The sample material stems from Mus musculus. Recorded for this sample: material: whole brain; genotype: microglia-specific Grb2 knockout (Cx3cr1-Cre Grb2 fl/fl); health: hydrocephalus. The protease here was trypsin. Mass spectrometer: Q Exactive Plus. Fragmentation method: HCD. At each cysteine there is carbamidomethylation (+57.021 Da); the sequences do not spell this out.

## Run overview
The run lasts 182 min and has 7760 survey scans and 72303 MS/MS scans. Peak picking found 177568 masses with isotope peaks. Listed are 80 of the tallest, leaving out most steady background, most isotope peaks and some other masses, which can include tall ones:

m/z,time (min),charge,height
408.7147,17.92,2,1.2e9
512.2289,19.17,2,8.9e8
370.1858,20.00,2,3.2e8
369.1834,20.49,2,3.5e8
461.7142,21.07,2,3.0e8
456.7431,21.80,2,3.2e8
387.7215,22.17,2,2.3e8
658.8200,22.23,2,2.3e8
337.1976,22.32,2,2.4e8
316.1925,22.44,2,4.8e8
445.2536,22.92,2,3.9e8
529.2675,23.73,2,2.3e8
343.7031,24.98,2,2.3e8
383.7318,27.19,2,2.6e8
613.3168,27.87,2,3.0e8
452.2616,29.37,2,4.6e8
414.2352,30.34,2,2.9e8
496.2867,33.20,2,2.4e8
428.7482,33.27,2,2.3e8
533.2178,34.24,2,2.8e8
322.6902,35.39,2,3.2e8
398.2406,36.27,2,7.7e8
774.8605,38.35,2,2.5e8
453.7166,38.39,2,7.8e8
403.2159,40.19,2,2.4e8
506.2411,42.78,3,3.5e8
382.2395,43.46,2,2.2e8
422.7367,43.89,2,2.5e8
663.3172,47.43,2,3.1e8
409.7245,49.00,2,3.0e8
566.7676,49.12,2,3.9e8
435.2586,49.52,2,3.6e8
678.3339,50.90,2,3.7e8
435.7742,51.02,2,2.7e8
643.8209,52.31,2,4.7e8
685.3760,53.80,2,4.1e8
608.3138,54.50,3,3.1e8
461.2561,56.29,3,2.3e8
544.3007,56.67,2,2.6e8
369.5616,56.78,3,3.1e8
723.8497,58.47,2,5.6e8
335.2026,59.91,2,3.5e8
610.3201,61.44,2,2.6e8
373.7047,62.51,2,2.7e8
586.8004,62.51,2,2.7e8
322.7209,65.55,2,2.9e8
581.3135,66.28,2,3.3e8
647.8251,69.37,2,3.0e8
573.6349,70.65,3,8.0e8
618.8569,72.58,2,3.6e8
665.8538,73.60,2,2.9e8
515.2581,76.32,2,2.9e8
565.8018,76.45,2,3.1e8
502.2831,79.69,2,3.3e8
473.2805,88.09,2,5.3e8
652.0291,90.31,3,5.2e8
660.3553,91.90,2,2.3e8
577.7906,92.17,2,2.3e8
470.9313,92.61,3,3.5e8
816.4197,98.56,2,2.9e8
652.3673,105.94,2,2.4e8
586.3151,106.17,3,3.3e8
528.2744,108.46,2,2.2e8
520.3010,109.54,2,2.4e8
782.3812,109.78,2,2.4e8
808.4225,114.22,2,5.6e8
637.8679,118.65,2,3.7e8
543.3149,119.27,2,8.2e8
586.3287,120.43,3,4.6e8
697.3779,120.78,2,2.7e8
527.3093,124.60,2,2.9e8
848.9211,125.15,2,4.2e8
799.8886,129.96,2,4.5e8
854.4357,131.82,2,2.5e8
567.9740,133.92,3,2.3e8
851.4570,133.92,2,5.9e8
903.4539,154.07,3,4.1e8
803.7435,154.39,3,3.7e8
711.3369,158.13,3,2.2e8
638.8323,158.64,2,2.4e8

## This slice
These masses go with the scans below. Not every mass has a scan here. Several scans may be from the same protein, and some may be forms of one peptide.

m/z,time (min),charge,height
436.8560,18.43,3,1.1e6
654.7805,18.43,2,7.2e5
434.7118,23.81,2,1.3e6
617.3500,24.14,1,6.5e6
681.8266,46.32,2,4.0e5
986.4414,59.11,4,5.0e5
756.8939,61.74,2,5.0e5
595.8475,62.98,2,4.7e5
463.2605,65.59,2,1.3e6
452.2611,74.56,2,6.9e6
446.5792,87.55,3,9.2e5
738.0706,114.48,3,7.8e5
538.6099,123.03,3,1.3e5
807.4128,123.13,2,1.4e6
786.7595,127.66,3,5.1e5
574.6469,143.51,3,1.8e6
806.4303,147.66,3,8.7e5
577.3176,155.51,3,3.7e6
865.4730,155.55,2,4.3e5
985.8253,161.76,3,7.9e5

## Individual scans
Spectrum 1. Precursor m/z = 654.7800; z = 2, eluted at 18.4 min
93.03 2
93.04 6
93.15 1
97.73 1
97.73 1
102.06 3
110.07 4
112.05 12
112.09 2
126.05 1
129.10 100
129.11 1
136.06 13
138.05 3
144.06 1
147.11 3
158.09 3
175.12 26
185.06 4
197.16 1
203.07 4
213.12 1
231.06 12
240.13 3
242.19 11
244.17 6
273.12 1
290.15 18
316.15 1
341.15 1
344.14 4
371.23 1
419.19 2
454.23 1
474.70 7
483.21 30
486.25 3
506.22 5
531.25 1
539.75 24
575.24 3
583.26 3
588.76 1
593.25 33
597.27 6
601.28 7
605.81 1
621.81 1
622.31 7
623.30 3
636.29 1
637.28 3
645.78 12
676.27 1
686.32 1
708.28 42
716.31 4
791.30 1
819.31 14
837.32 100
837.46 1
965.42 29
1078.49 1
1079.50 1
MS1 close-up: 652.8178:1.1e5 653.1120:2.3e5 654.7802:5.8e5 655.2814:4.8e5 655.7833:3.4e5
Assignments: 102.06 = imm(E) | 112.09 = imm(R-NH3) | 158.09 = y1-NH3 | 175.12 = y1 | 203.07 = a2 | 231.06 = b2 | 242.19 = internal-LK | 273.12 = y2-NH3 | 290.15 = y2 | 316.15 = a3 | 344.14 = b3 | 371.23 = internal-LKE | 419.19 = y3 | 454.23 = b4-H2O | 474.70 = y8-NH3++ | 483.21 = y8++ | 486.25 = internal-DLKE | 506.22 = y4 | 531.25 = y9-NH3++ | 539.75 = y9++ | 575.24 = y5-H2O | 593.25 = y5 | 597.27 = y10++ | 601.28 = b5 | 645.78 = precursor-H2O++ | 708.28 = y6 | 716.31 = b6 | 819.31 = y7-H2O | 837.32 = y7 | 965.42 = y8 | 1078.49 = y9 | 1079.50 = y9 isotope
Leading candidate: DDLKEDSSEDR
Est. probability: 99%
From: Brevican core protein (Bcan, Q61361)

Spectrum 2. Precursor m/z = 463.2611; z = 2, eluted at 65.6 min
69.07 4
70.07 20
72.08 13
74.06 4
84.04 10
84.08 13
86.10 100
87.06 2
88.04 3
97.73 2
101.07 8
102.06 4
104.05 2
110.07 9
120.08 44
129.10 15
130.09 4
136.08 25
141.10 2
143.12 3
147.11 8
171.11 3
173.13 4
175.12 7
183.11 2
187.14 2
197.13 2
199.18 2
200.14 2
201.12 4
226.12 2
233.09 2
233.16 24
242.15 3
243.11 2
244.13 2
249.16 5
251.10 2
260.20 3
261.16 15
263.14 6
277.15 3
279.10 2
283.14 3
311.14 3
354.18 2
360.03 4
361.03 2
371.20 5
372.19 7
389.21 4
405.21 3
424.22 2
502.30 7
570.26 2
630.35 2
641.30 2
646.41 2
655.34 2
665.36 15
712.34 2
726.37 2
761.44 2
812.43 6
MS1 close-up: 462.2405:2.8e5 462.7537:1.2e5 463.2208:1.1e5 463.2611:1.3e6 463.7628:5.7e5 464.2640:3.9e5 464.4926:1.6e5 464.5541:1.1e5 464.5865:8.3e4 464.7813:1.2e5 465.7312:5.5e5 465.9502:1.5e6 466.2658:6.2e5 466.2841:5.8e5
Assignments: 84.04 = imm(Q-NH3) | 84.08 = imm(K-NH3) | 86.10 = imm(L/I) | 87.06 = imm(N) | 101.07 = imm(Q) | 120.08 = imm(F) | 129.10 = y1-H2O | 130.09 = y1-NH3 | 136.08 = imm(Y) | 147.11 = y1 | 233.16 = a2 | 242.15 = internal-LQ | 243.11 = internal-QN | 244.13 = y2-NH3 | 249.16 = internal-YL-CO | 261.16 = b2 | 277.15 = internal-YL | 283.14 = internal-FY-CO | 311.14 = internal-FY | 371.20 = y3-H2O | 372.19 = y3-NH3 | 389.21 = y3 | 405.21 = internal-YLQ | 424.22 = b3 | 502.30 = y4 | 665.36 = b5 | 812.43 = y6
Leading candidate: IFYLQNK
Est. probability: 95%
From: Urea transporter 1 (Slc14a1, Q8VHL0)

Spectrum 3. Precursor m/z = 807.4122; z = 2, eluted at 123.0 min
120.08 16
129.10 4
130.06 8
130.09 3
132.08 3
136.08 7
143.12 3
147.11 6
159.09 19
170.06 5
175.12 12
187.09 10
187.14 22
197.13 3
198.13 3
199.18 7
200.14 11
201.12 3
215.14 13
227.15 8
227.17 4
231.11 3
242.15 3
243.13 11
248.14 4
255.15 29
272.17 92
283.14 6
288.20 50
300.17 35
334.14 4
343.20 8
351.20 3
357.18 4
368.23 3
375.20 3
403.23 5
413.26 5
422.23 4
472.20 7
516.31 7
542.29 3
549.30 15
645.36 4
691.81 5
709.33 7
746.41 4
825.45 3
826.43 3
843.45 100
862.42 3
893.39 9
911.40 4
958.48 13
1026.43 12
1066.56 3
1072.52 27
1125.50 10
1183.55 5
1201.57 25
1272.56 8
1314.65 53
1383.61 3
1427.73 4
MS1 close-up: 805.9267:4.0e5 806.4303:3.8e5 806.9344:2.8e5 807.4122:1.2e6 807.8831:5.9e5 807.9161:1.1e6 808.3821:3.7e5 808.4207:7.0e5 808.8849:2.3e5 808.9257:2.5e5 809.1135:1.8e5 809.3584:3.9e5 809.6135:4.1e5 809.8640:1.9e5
Assignments: 159.09 = imm(W) | 175.12 = y1 | 199.18 = internal-IL-CO | 215.14 = internal-LE-CO | 227.17 = internal-IL | 243.13 = internal-LE | 272.17 = a2 | 288.20 = y2 | 300.17 = b2 | 357.18 = internal-LEN | 403.23 = y3 | 413.26 = b3 | 422.23 = y7++ | 472.20 = internal-LEND | 516.31 = y4 | 542.29 = b4 | 645.36 = y5 | 746.41 = y6 | 825.45 = y7-H2O | 826.43 = y7-NH3 | 843.45 = y7 | 958.48 = y8 | 1072.52 = y9 | 1183.55 = y10-H2O | 1201.57 = y10 | 1314.65 = y11 | 1427.73 = y12
Leading candidate: WILENDPTELDLR
Est. probability: 99%
From: E3 ubiquitin-protein ligase NEDD4 (Nedd4, P46935)

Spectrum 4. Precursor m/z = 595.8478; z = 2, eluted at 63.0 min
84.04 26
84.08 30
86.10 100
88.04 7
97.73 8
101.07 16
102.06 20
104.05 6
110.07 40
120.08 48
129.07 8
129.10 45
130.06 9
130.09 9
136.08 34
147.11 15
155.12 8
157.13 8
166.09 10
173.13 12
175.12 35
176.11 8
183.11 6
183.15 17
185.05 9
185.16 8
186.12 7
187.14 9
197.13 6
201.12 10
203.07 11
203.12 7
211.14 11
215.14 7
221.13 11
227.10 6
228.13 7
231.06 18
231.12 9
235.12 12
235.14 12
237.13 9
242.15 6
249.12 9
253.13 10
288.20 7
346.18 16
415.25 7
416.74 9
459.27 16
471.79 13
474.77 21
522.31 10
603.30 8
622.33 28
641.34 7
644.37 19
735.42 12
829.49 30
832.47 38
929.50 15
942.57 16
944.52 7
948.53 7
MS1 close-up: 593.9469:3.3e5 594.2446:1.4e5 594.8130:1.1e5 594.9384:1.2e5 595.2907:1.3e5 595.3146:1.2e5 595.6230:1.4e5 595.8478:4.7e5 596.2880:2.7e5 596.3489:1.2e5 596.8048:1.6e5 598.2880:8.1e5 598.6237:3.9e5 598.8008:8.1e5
Assignments: 84.04 = imm(E-H2O) | 84.08 = imm(K-NH3) | 86.10 = imm(L/I) | 101.07 = imm(Q) | 102.06 = imm(E) | 120.08 = imm(F) | 175.12 = y1 | 221.13 = a2 | 231.12 = b2-H2O | 249.12 = b2 | 288.20 = y2 | 415.25 = y7++ | 471.79 = y8++ | 522.31 = y9++ | 644.37 = y5 | 829.49 = y7 | 942.57 = y8
Leading candidate: FTLGKQEVIR
Est. probability: 99%
From: Peptidyl-prolyl cis-trans isomerase FKBP1A (Fkbp1a, P26883)
Likely interfering peptide: DDEPLYIGNR/2 at m/z 596.29, with 231.06 = b2 | 346.18 = y3 | 459.27 = y4 | 622.33 = y5 | 735.42 = y6 | 832.47 = y7

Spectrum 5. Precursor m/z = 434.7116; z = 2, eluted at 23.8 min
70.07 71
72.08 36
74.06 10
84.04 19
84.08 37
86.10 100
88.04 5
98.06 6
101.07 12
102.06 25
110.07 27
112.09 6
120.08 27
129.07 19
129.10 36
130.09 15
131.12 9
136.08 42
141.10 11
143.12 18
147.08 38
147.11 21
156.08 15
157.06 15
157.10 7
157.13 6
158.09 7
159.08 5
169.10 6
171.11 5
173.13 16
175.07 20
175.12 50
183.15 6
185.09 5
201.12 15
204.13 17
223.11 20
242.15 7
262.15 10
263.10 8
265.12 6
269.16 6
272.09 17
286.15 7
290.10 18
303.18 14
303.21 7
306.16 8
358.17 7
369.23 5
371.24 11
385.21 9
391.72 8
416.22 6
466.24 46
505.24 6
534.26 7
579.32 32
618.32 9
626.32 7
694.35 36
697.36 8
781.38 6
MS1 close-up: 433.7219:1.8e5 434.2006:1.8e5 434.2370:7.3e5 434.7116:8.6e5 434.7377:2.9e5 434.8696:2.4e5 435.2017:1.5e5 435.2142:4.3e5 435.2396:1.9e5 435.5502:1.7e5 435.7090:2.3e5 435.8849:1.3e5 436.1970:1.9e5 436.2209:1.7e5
Assignments: 84.04 = imm(Q-NH3) | 86.10 = imm(L/I) | 88.04 = imm(D) | 101.07 = imm(Q) | 112.09 = imm(R-NH3) | 136.08 = imm(Y) | 147.08 = a2 | 157.06 = b2-H2O | 158.09 = y1-NH3 | 175.07 = b2 | 175.12 = y1 | 272.09 = b3-H2O | 286.15 = y2-NH3 | 290.10 = b3 | 303.18 = y2 | 466.24 = y3 | 579.32 = y4 | 694.35 = y5 | 781.38 = y6
Leading candidate: SSDLYQR
Est. probability: 99%
From: Syntaxin-binding protein 5-like (Stxbp5l, Q5DQR4)

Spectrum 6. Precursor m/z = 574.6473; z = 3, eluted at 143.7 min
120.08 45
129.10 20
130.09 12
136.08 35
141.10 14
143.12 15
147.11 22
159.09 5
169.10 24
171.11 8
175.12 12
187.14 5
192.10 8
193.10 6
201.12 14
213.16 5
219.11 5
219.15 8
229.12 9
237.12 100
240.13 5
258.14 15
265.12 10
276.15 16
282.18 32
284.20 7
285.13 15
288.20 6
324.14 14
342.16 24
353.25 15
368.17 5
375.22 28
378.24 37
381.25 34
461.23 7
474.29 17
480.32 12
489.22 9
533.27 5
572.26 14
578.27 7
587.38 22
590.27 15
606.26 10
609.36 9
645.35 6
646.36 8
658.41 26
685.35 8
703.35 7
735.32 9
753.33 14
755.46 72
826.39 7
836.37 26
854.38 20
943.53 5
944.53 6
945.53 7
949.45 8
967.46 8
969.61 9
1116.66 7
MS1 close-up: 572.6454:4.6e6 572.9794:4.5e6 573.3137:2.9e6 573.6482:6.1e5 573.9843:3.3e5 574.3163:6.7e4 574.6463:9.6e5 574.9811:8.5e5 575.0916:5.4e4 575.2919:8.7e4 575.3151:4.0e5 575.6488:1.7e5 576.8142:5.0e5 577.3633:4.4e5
Assignments: 120.08 = imm(F) | 129.10 = y1-H2O | 130.09 = y1-NH3 | 136.08 = imm(Y) | 141.10 = internal-PA-CO | 147.11 = y1 | 169.10 = internal-PA | 201.12 = internal-VE-CO | 213.16 = internal-LV | 229.12 = internal-VE | 237.12 = a2 | 258.14 = y2-H2O | 265.12 = b2 | 276.15 = y2 | 282.18 = internal-IPA | 284.20 = internal-ALV | 285.13 = internal-FH | 342.16 = internal-GFH | 368.17 = b6-H2O++ | 375.22 = y3 | 378.24 = y7++ | 381.25 = internal-PALV | 474.29 = y4 | 480.32 = internal-PALVV | 489.22 = internal-GFHF | 578.27 = a5 | 587.38 = y5 | 606.26 = b5 | 609.36 = internal-PALVVE | 658.41 = y6 | 735.32 = b6-H2O | 753.33 = b6 | 755.46 = y7 | 826.39 = a7 | 836.37 = b7-H2O | 854.38 = b7 | 949.45 = b8-H2O | 967.46 = b8 | 1116.66 = y10
Leading candidate: TYGFHFTIPALVVEK
Est. probability: 99%
From: Cytoplasmic dynein 1 light intermediate chain 2 (Dync1li2, Q6PDL0)

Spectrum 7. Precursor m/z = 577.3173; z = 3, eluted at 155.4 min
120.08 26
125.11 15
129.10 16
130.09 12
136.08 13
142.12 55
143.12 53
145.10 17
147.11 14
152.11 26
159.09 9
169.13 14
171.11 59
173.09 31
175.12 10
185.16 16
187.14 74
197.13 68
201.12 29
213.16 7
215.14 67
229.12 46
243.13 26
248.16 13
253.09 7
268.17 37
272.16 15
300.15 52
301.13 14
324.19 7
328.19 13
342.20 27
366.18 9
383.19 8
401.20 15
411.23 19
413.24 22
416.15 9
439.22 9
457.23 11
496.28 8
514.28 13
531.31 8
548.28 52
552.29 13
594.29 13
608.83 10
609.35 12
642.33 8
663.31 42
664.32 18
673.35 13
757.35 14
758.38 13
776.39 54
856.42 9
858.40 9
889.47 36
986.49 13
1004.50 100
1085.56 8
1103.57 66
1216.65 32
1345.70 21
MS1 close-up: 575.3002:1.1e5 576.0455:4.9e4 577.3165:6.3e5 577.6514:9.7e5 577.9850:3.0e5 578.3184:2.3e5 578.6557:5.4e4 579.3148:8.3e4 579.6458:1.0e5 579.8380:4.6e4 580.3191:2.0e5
Assignments: 129.10 = y1-H2O | 130.09 = y1-NH3 | 136.08 = imm(Y) | 143.12 = internal-AV-CO | 145.10 = internal-TA-CO | 147.11 = y1 | 171.11 = internal-AV | 173.09 = internal-TA | 185.16 = internal-LV-CO | 187.14 = a2 | 197.13 = b2-H2O | 201.12 = internal-VE-CO | 213.16 = internal-LV | 215.14 = b2 | 229.12 = internal-VE | 243.13 = internal-EL | 248.16 = y2 | 253.09 = internal-DH | 268.17 = b3-H2O | 272.16 = internal-TAV | 300.15 = internal-AVE | 301.13 = internal-HY | 324.19 = internal-VEL-H2O | 328.19 = internal-LVD | 342.20 = internal-VEL | 366.18 = internal-LDH | 401.20 = internal-TAVE | 411.23 = y3 | 413.24 = internal-AVEL | 416.15 = internal-DHY | 457.23 = internal-ELVD | 496.28 = b5-H2O | 514.28 = b5 | 548.28 = y4 | 552.29 = y9++ | 608.83 = y10++ | 663.31 = y5 | 673.35 = y11++ | 758.38 = y6-H2O | 776.39 = y6 | 889.47 = y7 | 986.49 = y8-H2O | 1004.50 = y8 | 1085.56 = y9-H2O | 1103.57 = y9 | 1216.65 = y10 | 1345.70 = y11
Leading candidate: LTAVELVDILDHYTK
Est. probability: 99%
From: 2-hydroxyacylsphingosine 1-beta-galactosyltransferase (Ugt8, Q64676)

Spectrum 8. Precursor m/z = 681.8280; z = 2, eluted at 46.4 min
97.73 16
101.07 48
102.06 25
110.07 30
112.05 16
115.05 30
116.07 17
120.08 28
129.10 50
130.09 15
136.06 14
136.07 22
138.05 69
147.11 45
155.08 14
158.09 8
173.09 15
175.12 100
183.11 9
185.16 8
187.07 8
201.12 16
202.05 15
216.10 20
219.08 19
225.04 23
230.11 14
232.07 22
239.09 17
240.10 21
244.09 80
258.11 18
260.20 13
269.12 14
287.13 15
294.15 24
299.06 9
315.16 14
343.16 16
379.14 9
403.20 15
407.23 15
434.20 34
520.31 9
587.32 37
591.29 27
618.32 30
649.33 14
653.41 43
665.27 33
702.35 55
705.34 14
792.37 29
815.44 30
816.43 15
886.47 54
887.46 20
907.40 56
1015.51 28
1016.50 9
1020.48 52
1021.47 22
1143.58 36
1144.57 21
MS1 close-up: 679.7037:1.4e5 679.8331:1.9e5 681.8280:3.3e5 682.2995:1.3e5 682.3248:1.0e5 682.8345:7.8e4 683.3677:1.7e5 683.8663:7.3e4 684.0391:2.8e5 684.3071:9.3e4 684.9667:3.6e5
Assignments: 101.07 = imm(Q) | 102.06 = imm(E) | 115.05 = b2 | 129.10 = y1-H2O | 130.09 = y1-NH3 | 147.11 = y1 | 216.10 = a3 | 244.09 = b3 | 260.20 = y2 | 315.16 = a4 | 343.16 = b4 | 705.34 = y6 | 792.37 = y7 | 907.40 = y8 | 1020.48 = y9
Leading candidate: GGEVLDSSQDDIK
Est. probability: 90%
From: ATP-dependent clpX-like chaperone, mitochondrial (Clpx, Q9JHS4)

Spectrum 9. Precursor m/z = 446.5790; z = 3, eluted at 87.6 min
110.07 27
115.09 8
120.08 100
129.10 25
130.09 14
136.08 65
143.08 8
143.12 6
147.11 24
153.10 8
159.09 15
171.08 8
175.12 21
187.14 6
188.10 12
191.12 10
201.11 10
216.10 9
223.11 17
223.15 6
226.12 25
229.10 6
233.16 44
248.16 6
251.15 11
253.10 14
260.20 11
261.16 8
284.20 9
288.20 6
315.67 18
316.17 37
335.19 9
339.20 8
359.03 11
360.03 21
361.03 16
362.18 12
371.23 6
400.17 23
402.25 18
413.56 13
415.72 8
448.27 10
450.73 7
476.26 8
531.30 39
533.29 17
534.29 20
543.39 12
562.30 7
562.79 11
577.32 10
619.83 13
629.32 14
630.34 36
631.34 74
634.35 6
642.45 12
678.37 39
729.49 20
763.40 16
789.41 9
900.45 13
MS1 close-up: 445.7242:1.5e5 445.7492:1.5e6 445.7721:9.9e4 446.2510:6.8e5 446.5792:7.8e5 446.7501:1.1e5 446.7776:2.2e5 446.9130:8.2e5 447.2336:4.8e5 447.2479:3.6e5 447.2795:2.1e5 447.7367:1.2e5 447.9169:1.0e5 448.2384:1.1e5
Assignments: 110.07 = imm(H) | 129.10 = y1-H2O | 130.09 = y1-NH3 | 147.11 = y1 | 159.09 = imm(W) | 248.16 = y2 | 335.19 = y3 | 413.56 = y10+++ | 448.27 = y4 | 450.73 = y7++ | 562.30 = y9-H2O++ | 562.79 = y9-NH3++ | 577.32 = y5 | 619.83 = y10++ | 763.40 = y6 | 900.45 = y7
Leading candidate: VPQIHWELSTK
Est. probability: 99%
From: AarF domain-containing protein kinase 1 (Adck1, Q9D0L4)

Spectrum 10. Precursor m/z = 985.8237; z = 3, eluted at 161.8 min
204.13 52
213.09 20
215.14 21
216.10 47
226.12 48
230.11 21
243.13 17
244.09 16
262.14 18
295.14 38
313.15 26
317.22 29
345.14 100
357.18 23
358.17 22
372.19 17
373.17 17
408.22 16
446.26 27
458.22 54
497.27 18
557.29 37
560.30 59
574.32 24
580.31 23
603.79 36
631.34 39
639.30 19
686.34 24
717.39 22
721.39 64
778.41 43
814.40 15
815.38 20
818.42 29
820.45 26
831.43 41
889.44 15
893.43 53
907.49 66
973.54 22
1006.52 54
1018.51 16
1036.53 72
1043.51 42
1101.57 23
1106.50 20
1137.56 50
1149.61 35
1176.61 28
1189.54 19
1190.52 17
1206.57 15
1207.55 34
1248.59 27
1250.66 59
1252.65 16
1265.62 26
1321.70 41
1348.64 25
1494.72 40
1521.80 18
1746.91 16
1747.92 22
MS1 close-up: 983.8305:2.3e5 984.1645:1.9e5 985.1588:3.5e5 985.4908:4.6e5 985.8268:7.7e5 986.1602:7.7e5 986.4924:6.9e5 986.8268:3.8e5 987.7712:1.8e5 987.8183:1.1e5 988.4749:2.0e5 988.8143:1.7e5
Assignments: 262.14 = y2 | 357.18 = internal-EIN | 358.17 = internal-TQQ | 372.19 = y3-H2O | 373.17 = y3-NH3 | 560.30 = y5 | 631.34 = y6 | 778.41 = y7 | 814.40 = b7-NH3 | 831.43 = b7 | 893.43 = y8 | 1006.52 = y9 | 1043.51 = b9 | 1137.56 = y10 | 1189.54 = b10-NH3 | 1206.57 = b10 | 1248.59 = y11-NH3 | 1265.62 = y11 | 1348.64 = b12 | 1494.72 = y13
Leading candidate: LLTM[Oxidation]EINPDYAAITQQMLDFAGLQDK
Est. probability: 99%
From: Catechol O-methyltransferase (Comt, O88587)

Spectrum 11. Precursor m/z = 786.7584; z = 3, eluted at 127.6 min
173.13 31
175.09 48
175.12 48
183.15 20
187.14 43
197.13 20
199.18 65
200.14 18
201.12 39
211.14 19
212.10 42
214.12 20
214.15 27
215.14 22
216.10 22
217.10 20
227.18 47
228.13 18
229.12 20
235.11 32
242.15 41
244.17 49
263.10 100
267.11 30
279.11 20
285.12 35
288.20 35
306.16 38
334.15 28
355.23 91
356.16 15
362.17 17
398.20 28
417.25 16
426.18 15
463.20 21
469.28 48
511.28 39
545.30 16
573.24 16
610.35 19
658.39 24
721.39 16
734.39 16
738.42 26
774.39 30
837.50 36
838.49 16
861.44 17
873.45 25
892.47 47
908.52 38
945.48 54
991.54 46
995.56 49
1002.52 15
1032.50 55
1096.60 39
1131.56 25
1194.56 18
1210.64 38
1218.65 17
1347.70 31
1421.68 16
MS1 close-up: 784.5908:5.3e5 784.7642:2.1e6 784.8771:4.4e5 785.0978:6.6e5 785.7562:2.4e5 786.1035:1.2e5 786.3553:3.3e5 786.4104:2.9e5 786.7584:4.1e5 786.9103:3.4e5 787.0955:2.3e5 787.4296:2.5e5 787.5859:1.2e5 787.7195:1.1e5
Assignments: 199.18 = a2 | 227.18 = b2 | 244.17 = y2 | 355.23 = b3 | 469.28 = y4 | 734.39 = y6 | 892.47 = y8 | 945.48 = y17++ | 991.54 = y9 | 1218.65 = y11 | 1347.70 = y12
Leading candidate: LLQLPNMTVENIVSAHQPQPK via the M+1 peak
Est. probability: 85%
Also possible: other (prob. 15%)
From: Ubiquitin-associated protein 2 (Ubap2, Q91VX2)

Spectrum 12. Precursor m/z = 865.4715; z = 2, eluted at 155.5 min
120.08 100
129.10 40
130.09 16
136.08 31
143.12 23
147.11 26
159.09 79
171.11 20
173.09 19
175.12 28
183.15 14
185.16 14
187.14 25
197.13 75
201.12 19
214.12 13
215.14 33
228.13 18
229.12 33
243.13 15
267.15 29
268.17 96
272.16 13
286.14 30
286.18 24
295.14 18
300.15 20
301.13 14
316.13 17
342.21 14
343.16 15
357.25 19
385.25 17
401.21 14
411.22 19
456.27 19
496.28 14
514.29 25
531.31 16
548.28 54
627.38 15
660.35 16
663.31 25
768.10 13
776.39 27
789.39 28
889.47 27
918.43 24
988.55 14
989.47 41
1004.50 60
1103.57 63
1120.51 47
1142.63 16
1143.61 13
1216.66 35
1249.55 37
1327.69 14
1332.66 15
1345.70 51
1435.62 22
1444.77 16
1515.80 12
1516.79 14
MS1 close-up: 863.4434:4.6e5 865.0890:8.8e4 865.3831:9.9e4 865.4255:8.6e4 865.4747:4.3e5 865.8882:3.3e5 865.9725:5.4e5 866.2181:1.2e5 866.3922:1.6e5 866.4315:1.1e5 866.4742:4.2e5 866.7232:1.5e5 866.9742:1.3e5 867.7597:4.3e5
Same neutral mass as scan 7, in a different charge state and at about the same time. Recurring here: scan 7's y4, y5, y6, y7, y8, y9, y10 and y11.
Assignments: 129.10 = y1-H2O | 130.09 = y1-NH3 | 136.08 = imm(Y) | 143.12 = internal-AV-CO | 147.11 = y1 | 171.11 = internal-AV | 173.09 = internal-TA | 187.14 = a2 | 197.13 = b2-H2O | 201.12 = internal-VE-CO | 215.14 = b2 | 229.12 = internal-VE | 243.13 = internal-EL | 268.17 = b3-H2O | 272.16 = internal-TAV | 286.18 = b3 | 300.15 = internal-AVE | 301.13 = internal-HY | 357.25 = a4 | 385.25 = b4 | 411.22 = y3 | 496.28 = b5-H2O | 514.29 = b5 | 548.28 = y4 | 627.38 = b6 | 663.31 = y5 | 776.39 = y6 | 889.47 = y7 | 1004.50 = y8 | 1103.57 = y9 | 1216.66 = y10 | 1327.69 = y11-H2O | 1345.70 = y11 | 1444.77 = y12 | 1515.80 = y13
Leading candidate: LTAVELVDILDHYTK
Est. probability: 99%
From: 2-hydroxyacylsphingosine 1-beta-galactosyltransferase (Ugt8, Q64676)

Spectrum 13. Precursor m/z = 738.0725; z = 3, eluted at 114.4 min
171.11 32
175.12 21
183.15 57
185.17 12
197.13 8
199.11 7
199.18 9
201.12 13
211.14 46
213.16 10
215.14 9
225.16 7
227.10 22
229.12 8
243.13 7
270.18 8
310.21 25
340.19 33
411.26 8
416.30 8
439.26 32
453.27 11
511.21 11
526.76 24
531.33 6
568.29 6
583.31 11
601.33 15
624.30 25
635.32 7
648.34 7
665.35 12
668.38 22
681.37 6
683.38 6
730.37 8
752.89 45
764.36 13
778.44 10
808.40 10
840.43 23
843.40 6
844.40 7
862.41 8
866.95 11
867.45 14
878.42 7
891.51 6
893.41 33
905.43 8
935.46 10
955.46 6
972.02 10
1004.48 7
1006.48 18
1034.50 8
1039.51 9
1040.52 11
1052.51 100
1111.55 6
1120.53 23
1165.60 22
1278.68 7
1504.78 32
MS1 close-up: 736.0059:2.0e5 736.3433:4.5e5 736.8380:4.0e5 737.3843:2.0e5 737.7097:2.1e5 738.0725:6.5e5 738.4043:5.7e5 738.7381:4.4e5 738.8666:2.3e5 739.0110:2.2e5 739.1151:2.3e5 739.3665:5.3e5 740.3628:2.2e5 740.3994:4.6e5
Assignments: 171.11 = b2 | 175.12 = y1 | 270.18 = b3 | 310.21 = internal-IVP | 340.19 = internal-PEI | 416.30 = y3 | 439.26 = internal-PIVE | 453.27 = internal-PEIL | 526.76 = y9++ | 531.33 = y4 | 583.31 = y10++ | 665.35 = internal-PIVEPE | 668.38 = y5 | 681.37 = y18+++ | 752.89 = y13++ | 808.40 = y14-H2O++ | 840.43 = y7 | 866.95 = y15++ | 867.45 = y15++ isotope | 955.46 = y8 | 972.02 = y17++ | 1034.50 = y9-H2O | 1052.51 = y9 | 1165.60 = y10 | 1278.68 = y11 | 1504.78 = y13
Leading candidate: GIVPIVEPEILPDGDHDLKR
Est. probability: 99%
From: Fructose-bisphosphate aldolase A (Aldoa, P05064) (or a close relative)

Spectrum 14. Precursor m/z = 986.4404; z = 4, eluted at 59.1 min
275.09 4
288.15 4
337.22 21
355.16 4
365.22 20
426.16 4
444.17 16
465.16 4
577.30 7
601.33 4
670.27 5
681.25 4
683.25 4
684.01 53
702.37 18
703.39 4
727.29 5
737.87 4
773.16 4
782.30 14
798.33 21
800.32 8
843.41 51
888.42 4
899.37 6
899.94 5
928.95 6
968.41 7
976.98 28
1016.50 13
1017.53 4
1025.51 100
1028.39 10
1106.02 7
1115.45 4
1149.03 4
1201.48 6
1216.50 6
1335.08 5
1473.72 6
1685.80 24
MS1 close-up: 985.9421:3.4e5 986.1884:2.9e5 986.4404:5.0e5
Assignments: 355.16 = internal-PEGA | 365.22 = internal-PPGI | 426.16 = b4-H2O | 444.17 = b4 | 577.30 = internal-PPGIPD | 601.33 = y6 | 670.27 = b6 | 684.01 = y21+++ | 702.37 = y7 | 727.29 = b7 | 798.33 = b8 | 843.41 = y17++ | 899.37 = b9 | 899.94 = y18++ | 976.98 = y20++ | 1016.50 = y21-H2O++ | 1025.51 = y21++ | 1115.45 = b11 | 1149.03 = y23++ | 1216.50 = b12 | 1473.72 = y15 | 1685.80 = y17
Leading candidate: QGEEPEGATESTGNQESCPPGIPDTGSASRPDTPGTAQK via the M+2 peak
Est. probability: 80%
Also possible: QGEEPEGATESTGN[Deamidated]QESCPPGIPDTGSASRPDTPGTAQK via the M+1 peak (prob. 5%); other (prob. 15%)
From: Protein phosphatase 1 regulatory subunit 1A (Ppp1r1a, Q9ERT9)

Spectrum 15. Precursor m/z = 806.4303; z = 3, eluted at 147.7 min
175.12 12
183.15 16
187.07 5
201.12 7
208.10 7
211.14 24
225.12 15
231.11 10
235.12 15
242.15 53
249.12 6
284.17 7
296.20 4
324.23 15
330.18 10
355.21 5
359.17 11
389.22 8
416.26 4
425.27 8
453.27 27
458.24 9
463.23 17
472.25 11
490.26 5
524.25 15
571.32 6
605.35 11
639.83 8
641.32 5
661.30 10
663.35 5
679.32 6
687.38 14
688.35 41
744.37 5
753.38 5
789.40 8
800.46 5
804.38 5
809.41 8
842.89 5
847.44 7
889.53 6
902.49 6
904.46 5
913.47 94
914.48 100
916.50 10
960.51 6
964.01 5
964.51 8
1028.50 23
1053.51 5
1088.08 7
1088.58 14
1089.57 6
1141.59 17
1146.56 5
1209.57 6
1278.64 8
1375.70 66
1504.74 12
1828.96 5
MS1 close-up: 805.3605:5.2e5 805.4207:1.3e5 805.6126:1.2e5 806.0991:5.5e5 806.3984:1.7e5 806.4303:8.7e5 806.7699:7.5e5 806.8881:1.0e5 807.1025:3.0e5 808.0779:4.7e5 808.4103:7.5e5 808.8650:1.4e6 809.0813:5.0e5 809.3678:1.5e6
Assignments: 175.12 = y1 | 183.15 = internal-PL-CO | 201.12 = internal-TV | 211.14 = internal-PL | 225.12 = b2-NH3 | 231.11 = internal-FT-H2O | 235.12 = internal-PH | 242.15 = b2 | 249.12 = internal-FT | 324.23 = internal-PLL | 389.22 = b3 | 416.26 = y3 | 453.27 = internal-PLLE | 463.23 = internal-PHLD | 472.25 = b4-H2O | 490.26 = b4 | 571.32 = b5-H2O | 639.83 = y11++ | 687.38 = y6 | 688.35 = y12++ | 809.41 = y14++ | 913.47 = y8 | 914.48 = y16++ | 964.01 = y17++ | 964.51 = y17++ isotope | 1028.50 = y9 | 1088.08 = y19++ | 1088.58 = y19++ isotope | 1141.59 = y10 | 1278.64 = y11 | 1375.70 = y12 | 1504.74 = y13
Leading candidate: IQFTVPLLEPHLDPEAAEQIR via the M+1 peak
Est. probability: 90%
From: Protein phosphatase 1 regulatory subunit 1A (Ppp1r1a, Q9ERT9)

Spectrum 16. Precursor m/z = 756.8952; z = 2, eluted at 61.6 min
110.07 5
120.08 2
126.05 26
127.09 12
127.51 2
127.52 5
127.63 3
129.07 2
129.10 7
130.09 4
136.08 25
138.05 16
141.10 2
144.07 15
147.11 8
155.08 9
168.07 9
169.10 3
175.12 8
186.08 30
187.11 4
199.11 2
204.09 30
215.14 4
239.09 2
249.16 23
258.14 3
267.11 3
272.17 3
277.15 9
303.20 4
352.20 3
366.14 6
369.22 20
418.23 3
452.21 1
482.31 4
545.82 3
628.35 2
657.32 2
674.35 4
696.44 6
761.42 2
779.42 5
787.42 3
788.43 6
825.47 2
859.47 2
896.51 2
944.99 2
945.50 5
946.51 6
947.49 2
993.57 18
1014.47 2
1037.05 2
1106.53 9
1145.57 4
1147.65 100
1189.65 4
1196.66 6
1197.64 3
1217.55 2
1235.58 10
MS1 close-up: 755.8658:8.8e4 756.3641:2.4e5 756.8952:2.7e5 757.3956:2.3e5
Assignments: 127.09 = a2 | 138.05 = ox HexNAc fragment | 141.10 = internal-PA-CO | 144.07 = ox HexNAc fragment | 155.08 = b2 | 168.07 = ox HexNAc-2H2O | 169.10 = internal-PA | 175.12 = y1 | 186.08 = ox HexNAc-H2O | 204.09 = ox HexNAc | 215.14 = internal-TL | 272.17 = y2 | 352.20 = y3-NH3 | 366.14 = ox HexHexNAc | 369.22 = y3 | 452.21 = b5 | 482.31 = y4 | 545.82 = y10++ | 696.44 = y6 | 761.42 = b8-H2O | 779.42 = b8 | 825.47 = y7 | 896.51 = y8 | 993.57 = y9 | 1147.65 = Y0
Leading candidate: GPPAET[Glycan:O-HexNAc1Hex1]LLPPR
Est. probability: 90%
From: Brevican core protein (Bcan, Q61361)

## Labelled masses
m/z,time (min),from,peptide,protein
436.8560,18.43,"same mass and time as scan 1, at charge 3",DDLKEDSSEDR,Bcan
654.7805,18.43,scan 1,DDLKEDSSEDR,Bcan
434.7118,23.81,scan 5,SSDLYQR,Stxbp5l
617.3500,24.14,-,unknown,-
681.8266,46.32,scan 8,GGEVLDSSQDDIK,Clpx
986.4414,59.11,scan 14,QGEEPEGATESTGNQESCPPGIPDTGSASRPDTPGTAQK via the M+2 peak (uncertain),Ppp1r1a
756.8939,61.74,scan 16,GPPAET[Glycan:O-HexNAc1Hex1]LLPPR,Bcan
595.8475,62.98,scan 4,FTLGKQEVIR,Fkbp1a
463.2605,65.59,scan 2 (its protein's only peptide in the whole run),IFYLQNK,Slc14a1 (rests on one peptide)
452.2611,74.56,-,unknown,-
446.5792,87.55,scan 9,VPQIHWELSTK,Adck1
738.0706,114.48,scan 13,GIVPIVEPEILPDGDHDLKR,Aldoa (or a close relative)
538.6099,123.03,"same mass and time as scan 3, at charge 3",WILENDPTELDLR,Nedd4
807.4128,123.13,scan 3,WILENDPTELDLR,Nedd4
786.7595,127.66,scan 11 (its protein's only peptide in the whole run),LLQLPNMTVENIVSAHQPQPK via the M+1 peak,Ubap2 (rests on one peptide)
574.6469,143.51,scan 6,TYGFHFTIPALVVEK,Dync1li2
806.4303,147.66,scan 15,IQFTVPLLEPHLDPEAAEQIR via the M+1 peak,Ppp1r1a
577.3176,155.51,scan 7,LTAVELVDILDHYTK,Ugt8
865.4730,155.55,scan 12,LTAVELVDILDHYTK,Ugt8
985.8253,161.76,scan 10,LLTM[Oxidation]EINPDYAAITQQMLDFAGLQDK,Comt

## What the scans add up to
- Scans 1 and 16: 2 peptides of Brevican core protein (Bcan, Q61361). These scans cover residues 23-33 and 516-526 of its 883 residues.
- Scans 14 and 15: 2 peptides of Protein phosphatase 1 regulatory subunit 1A (Ppp1r1a, Q9ERT9). These scans cover residues 10-30 and 97-135 of its 171 residues.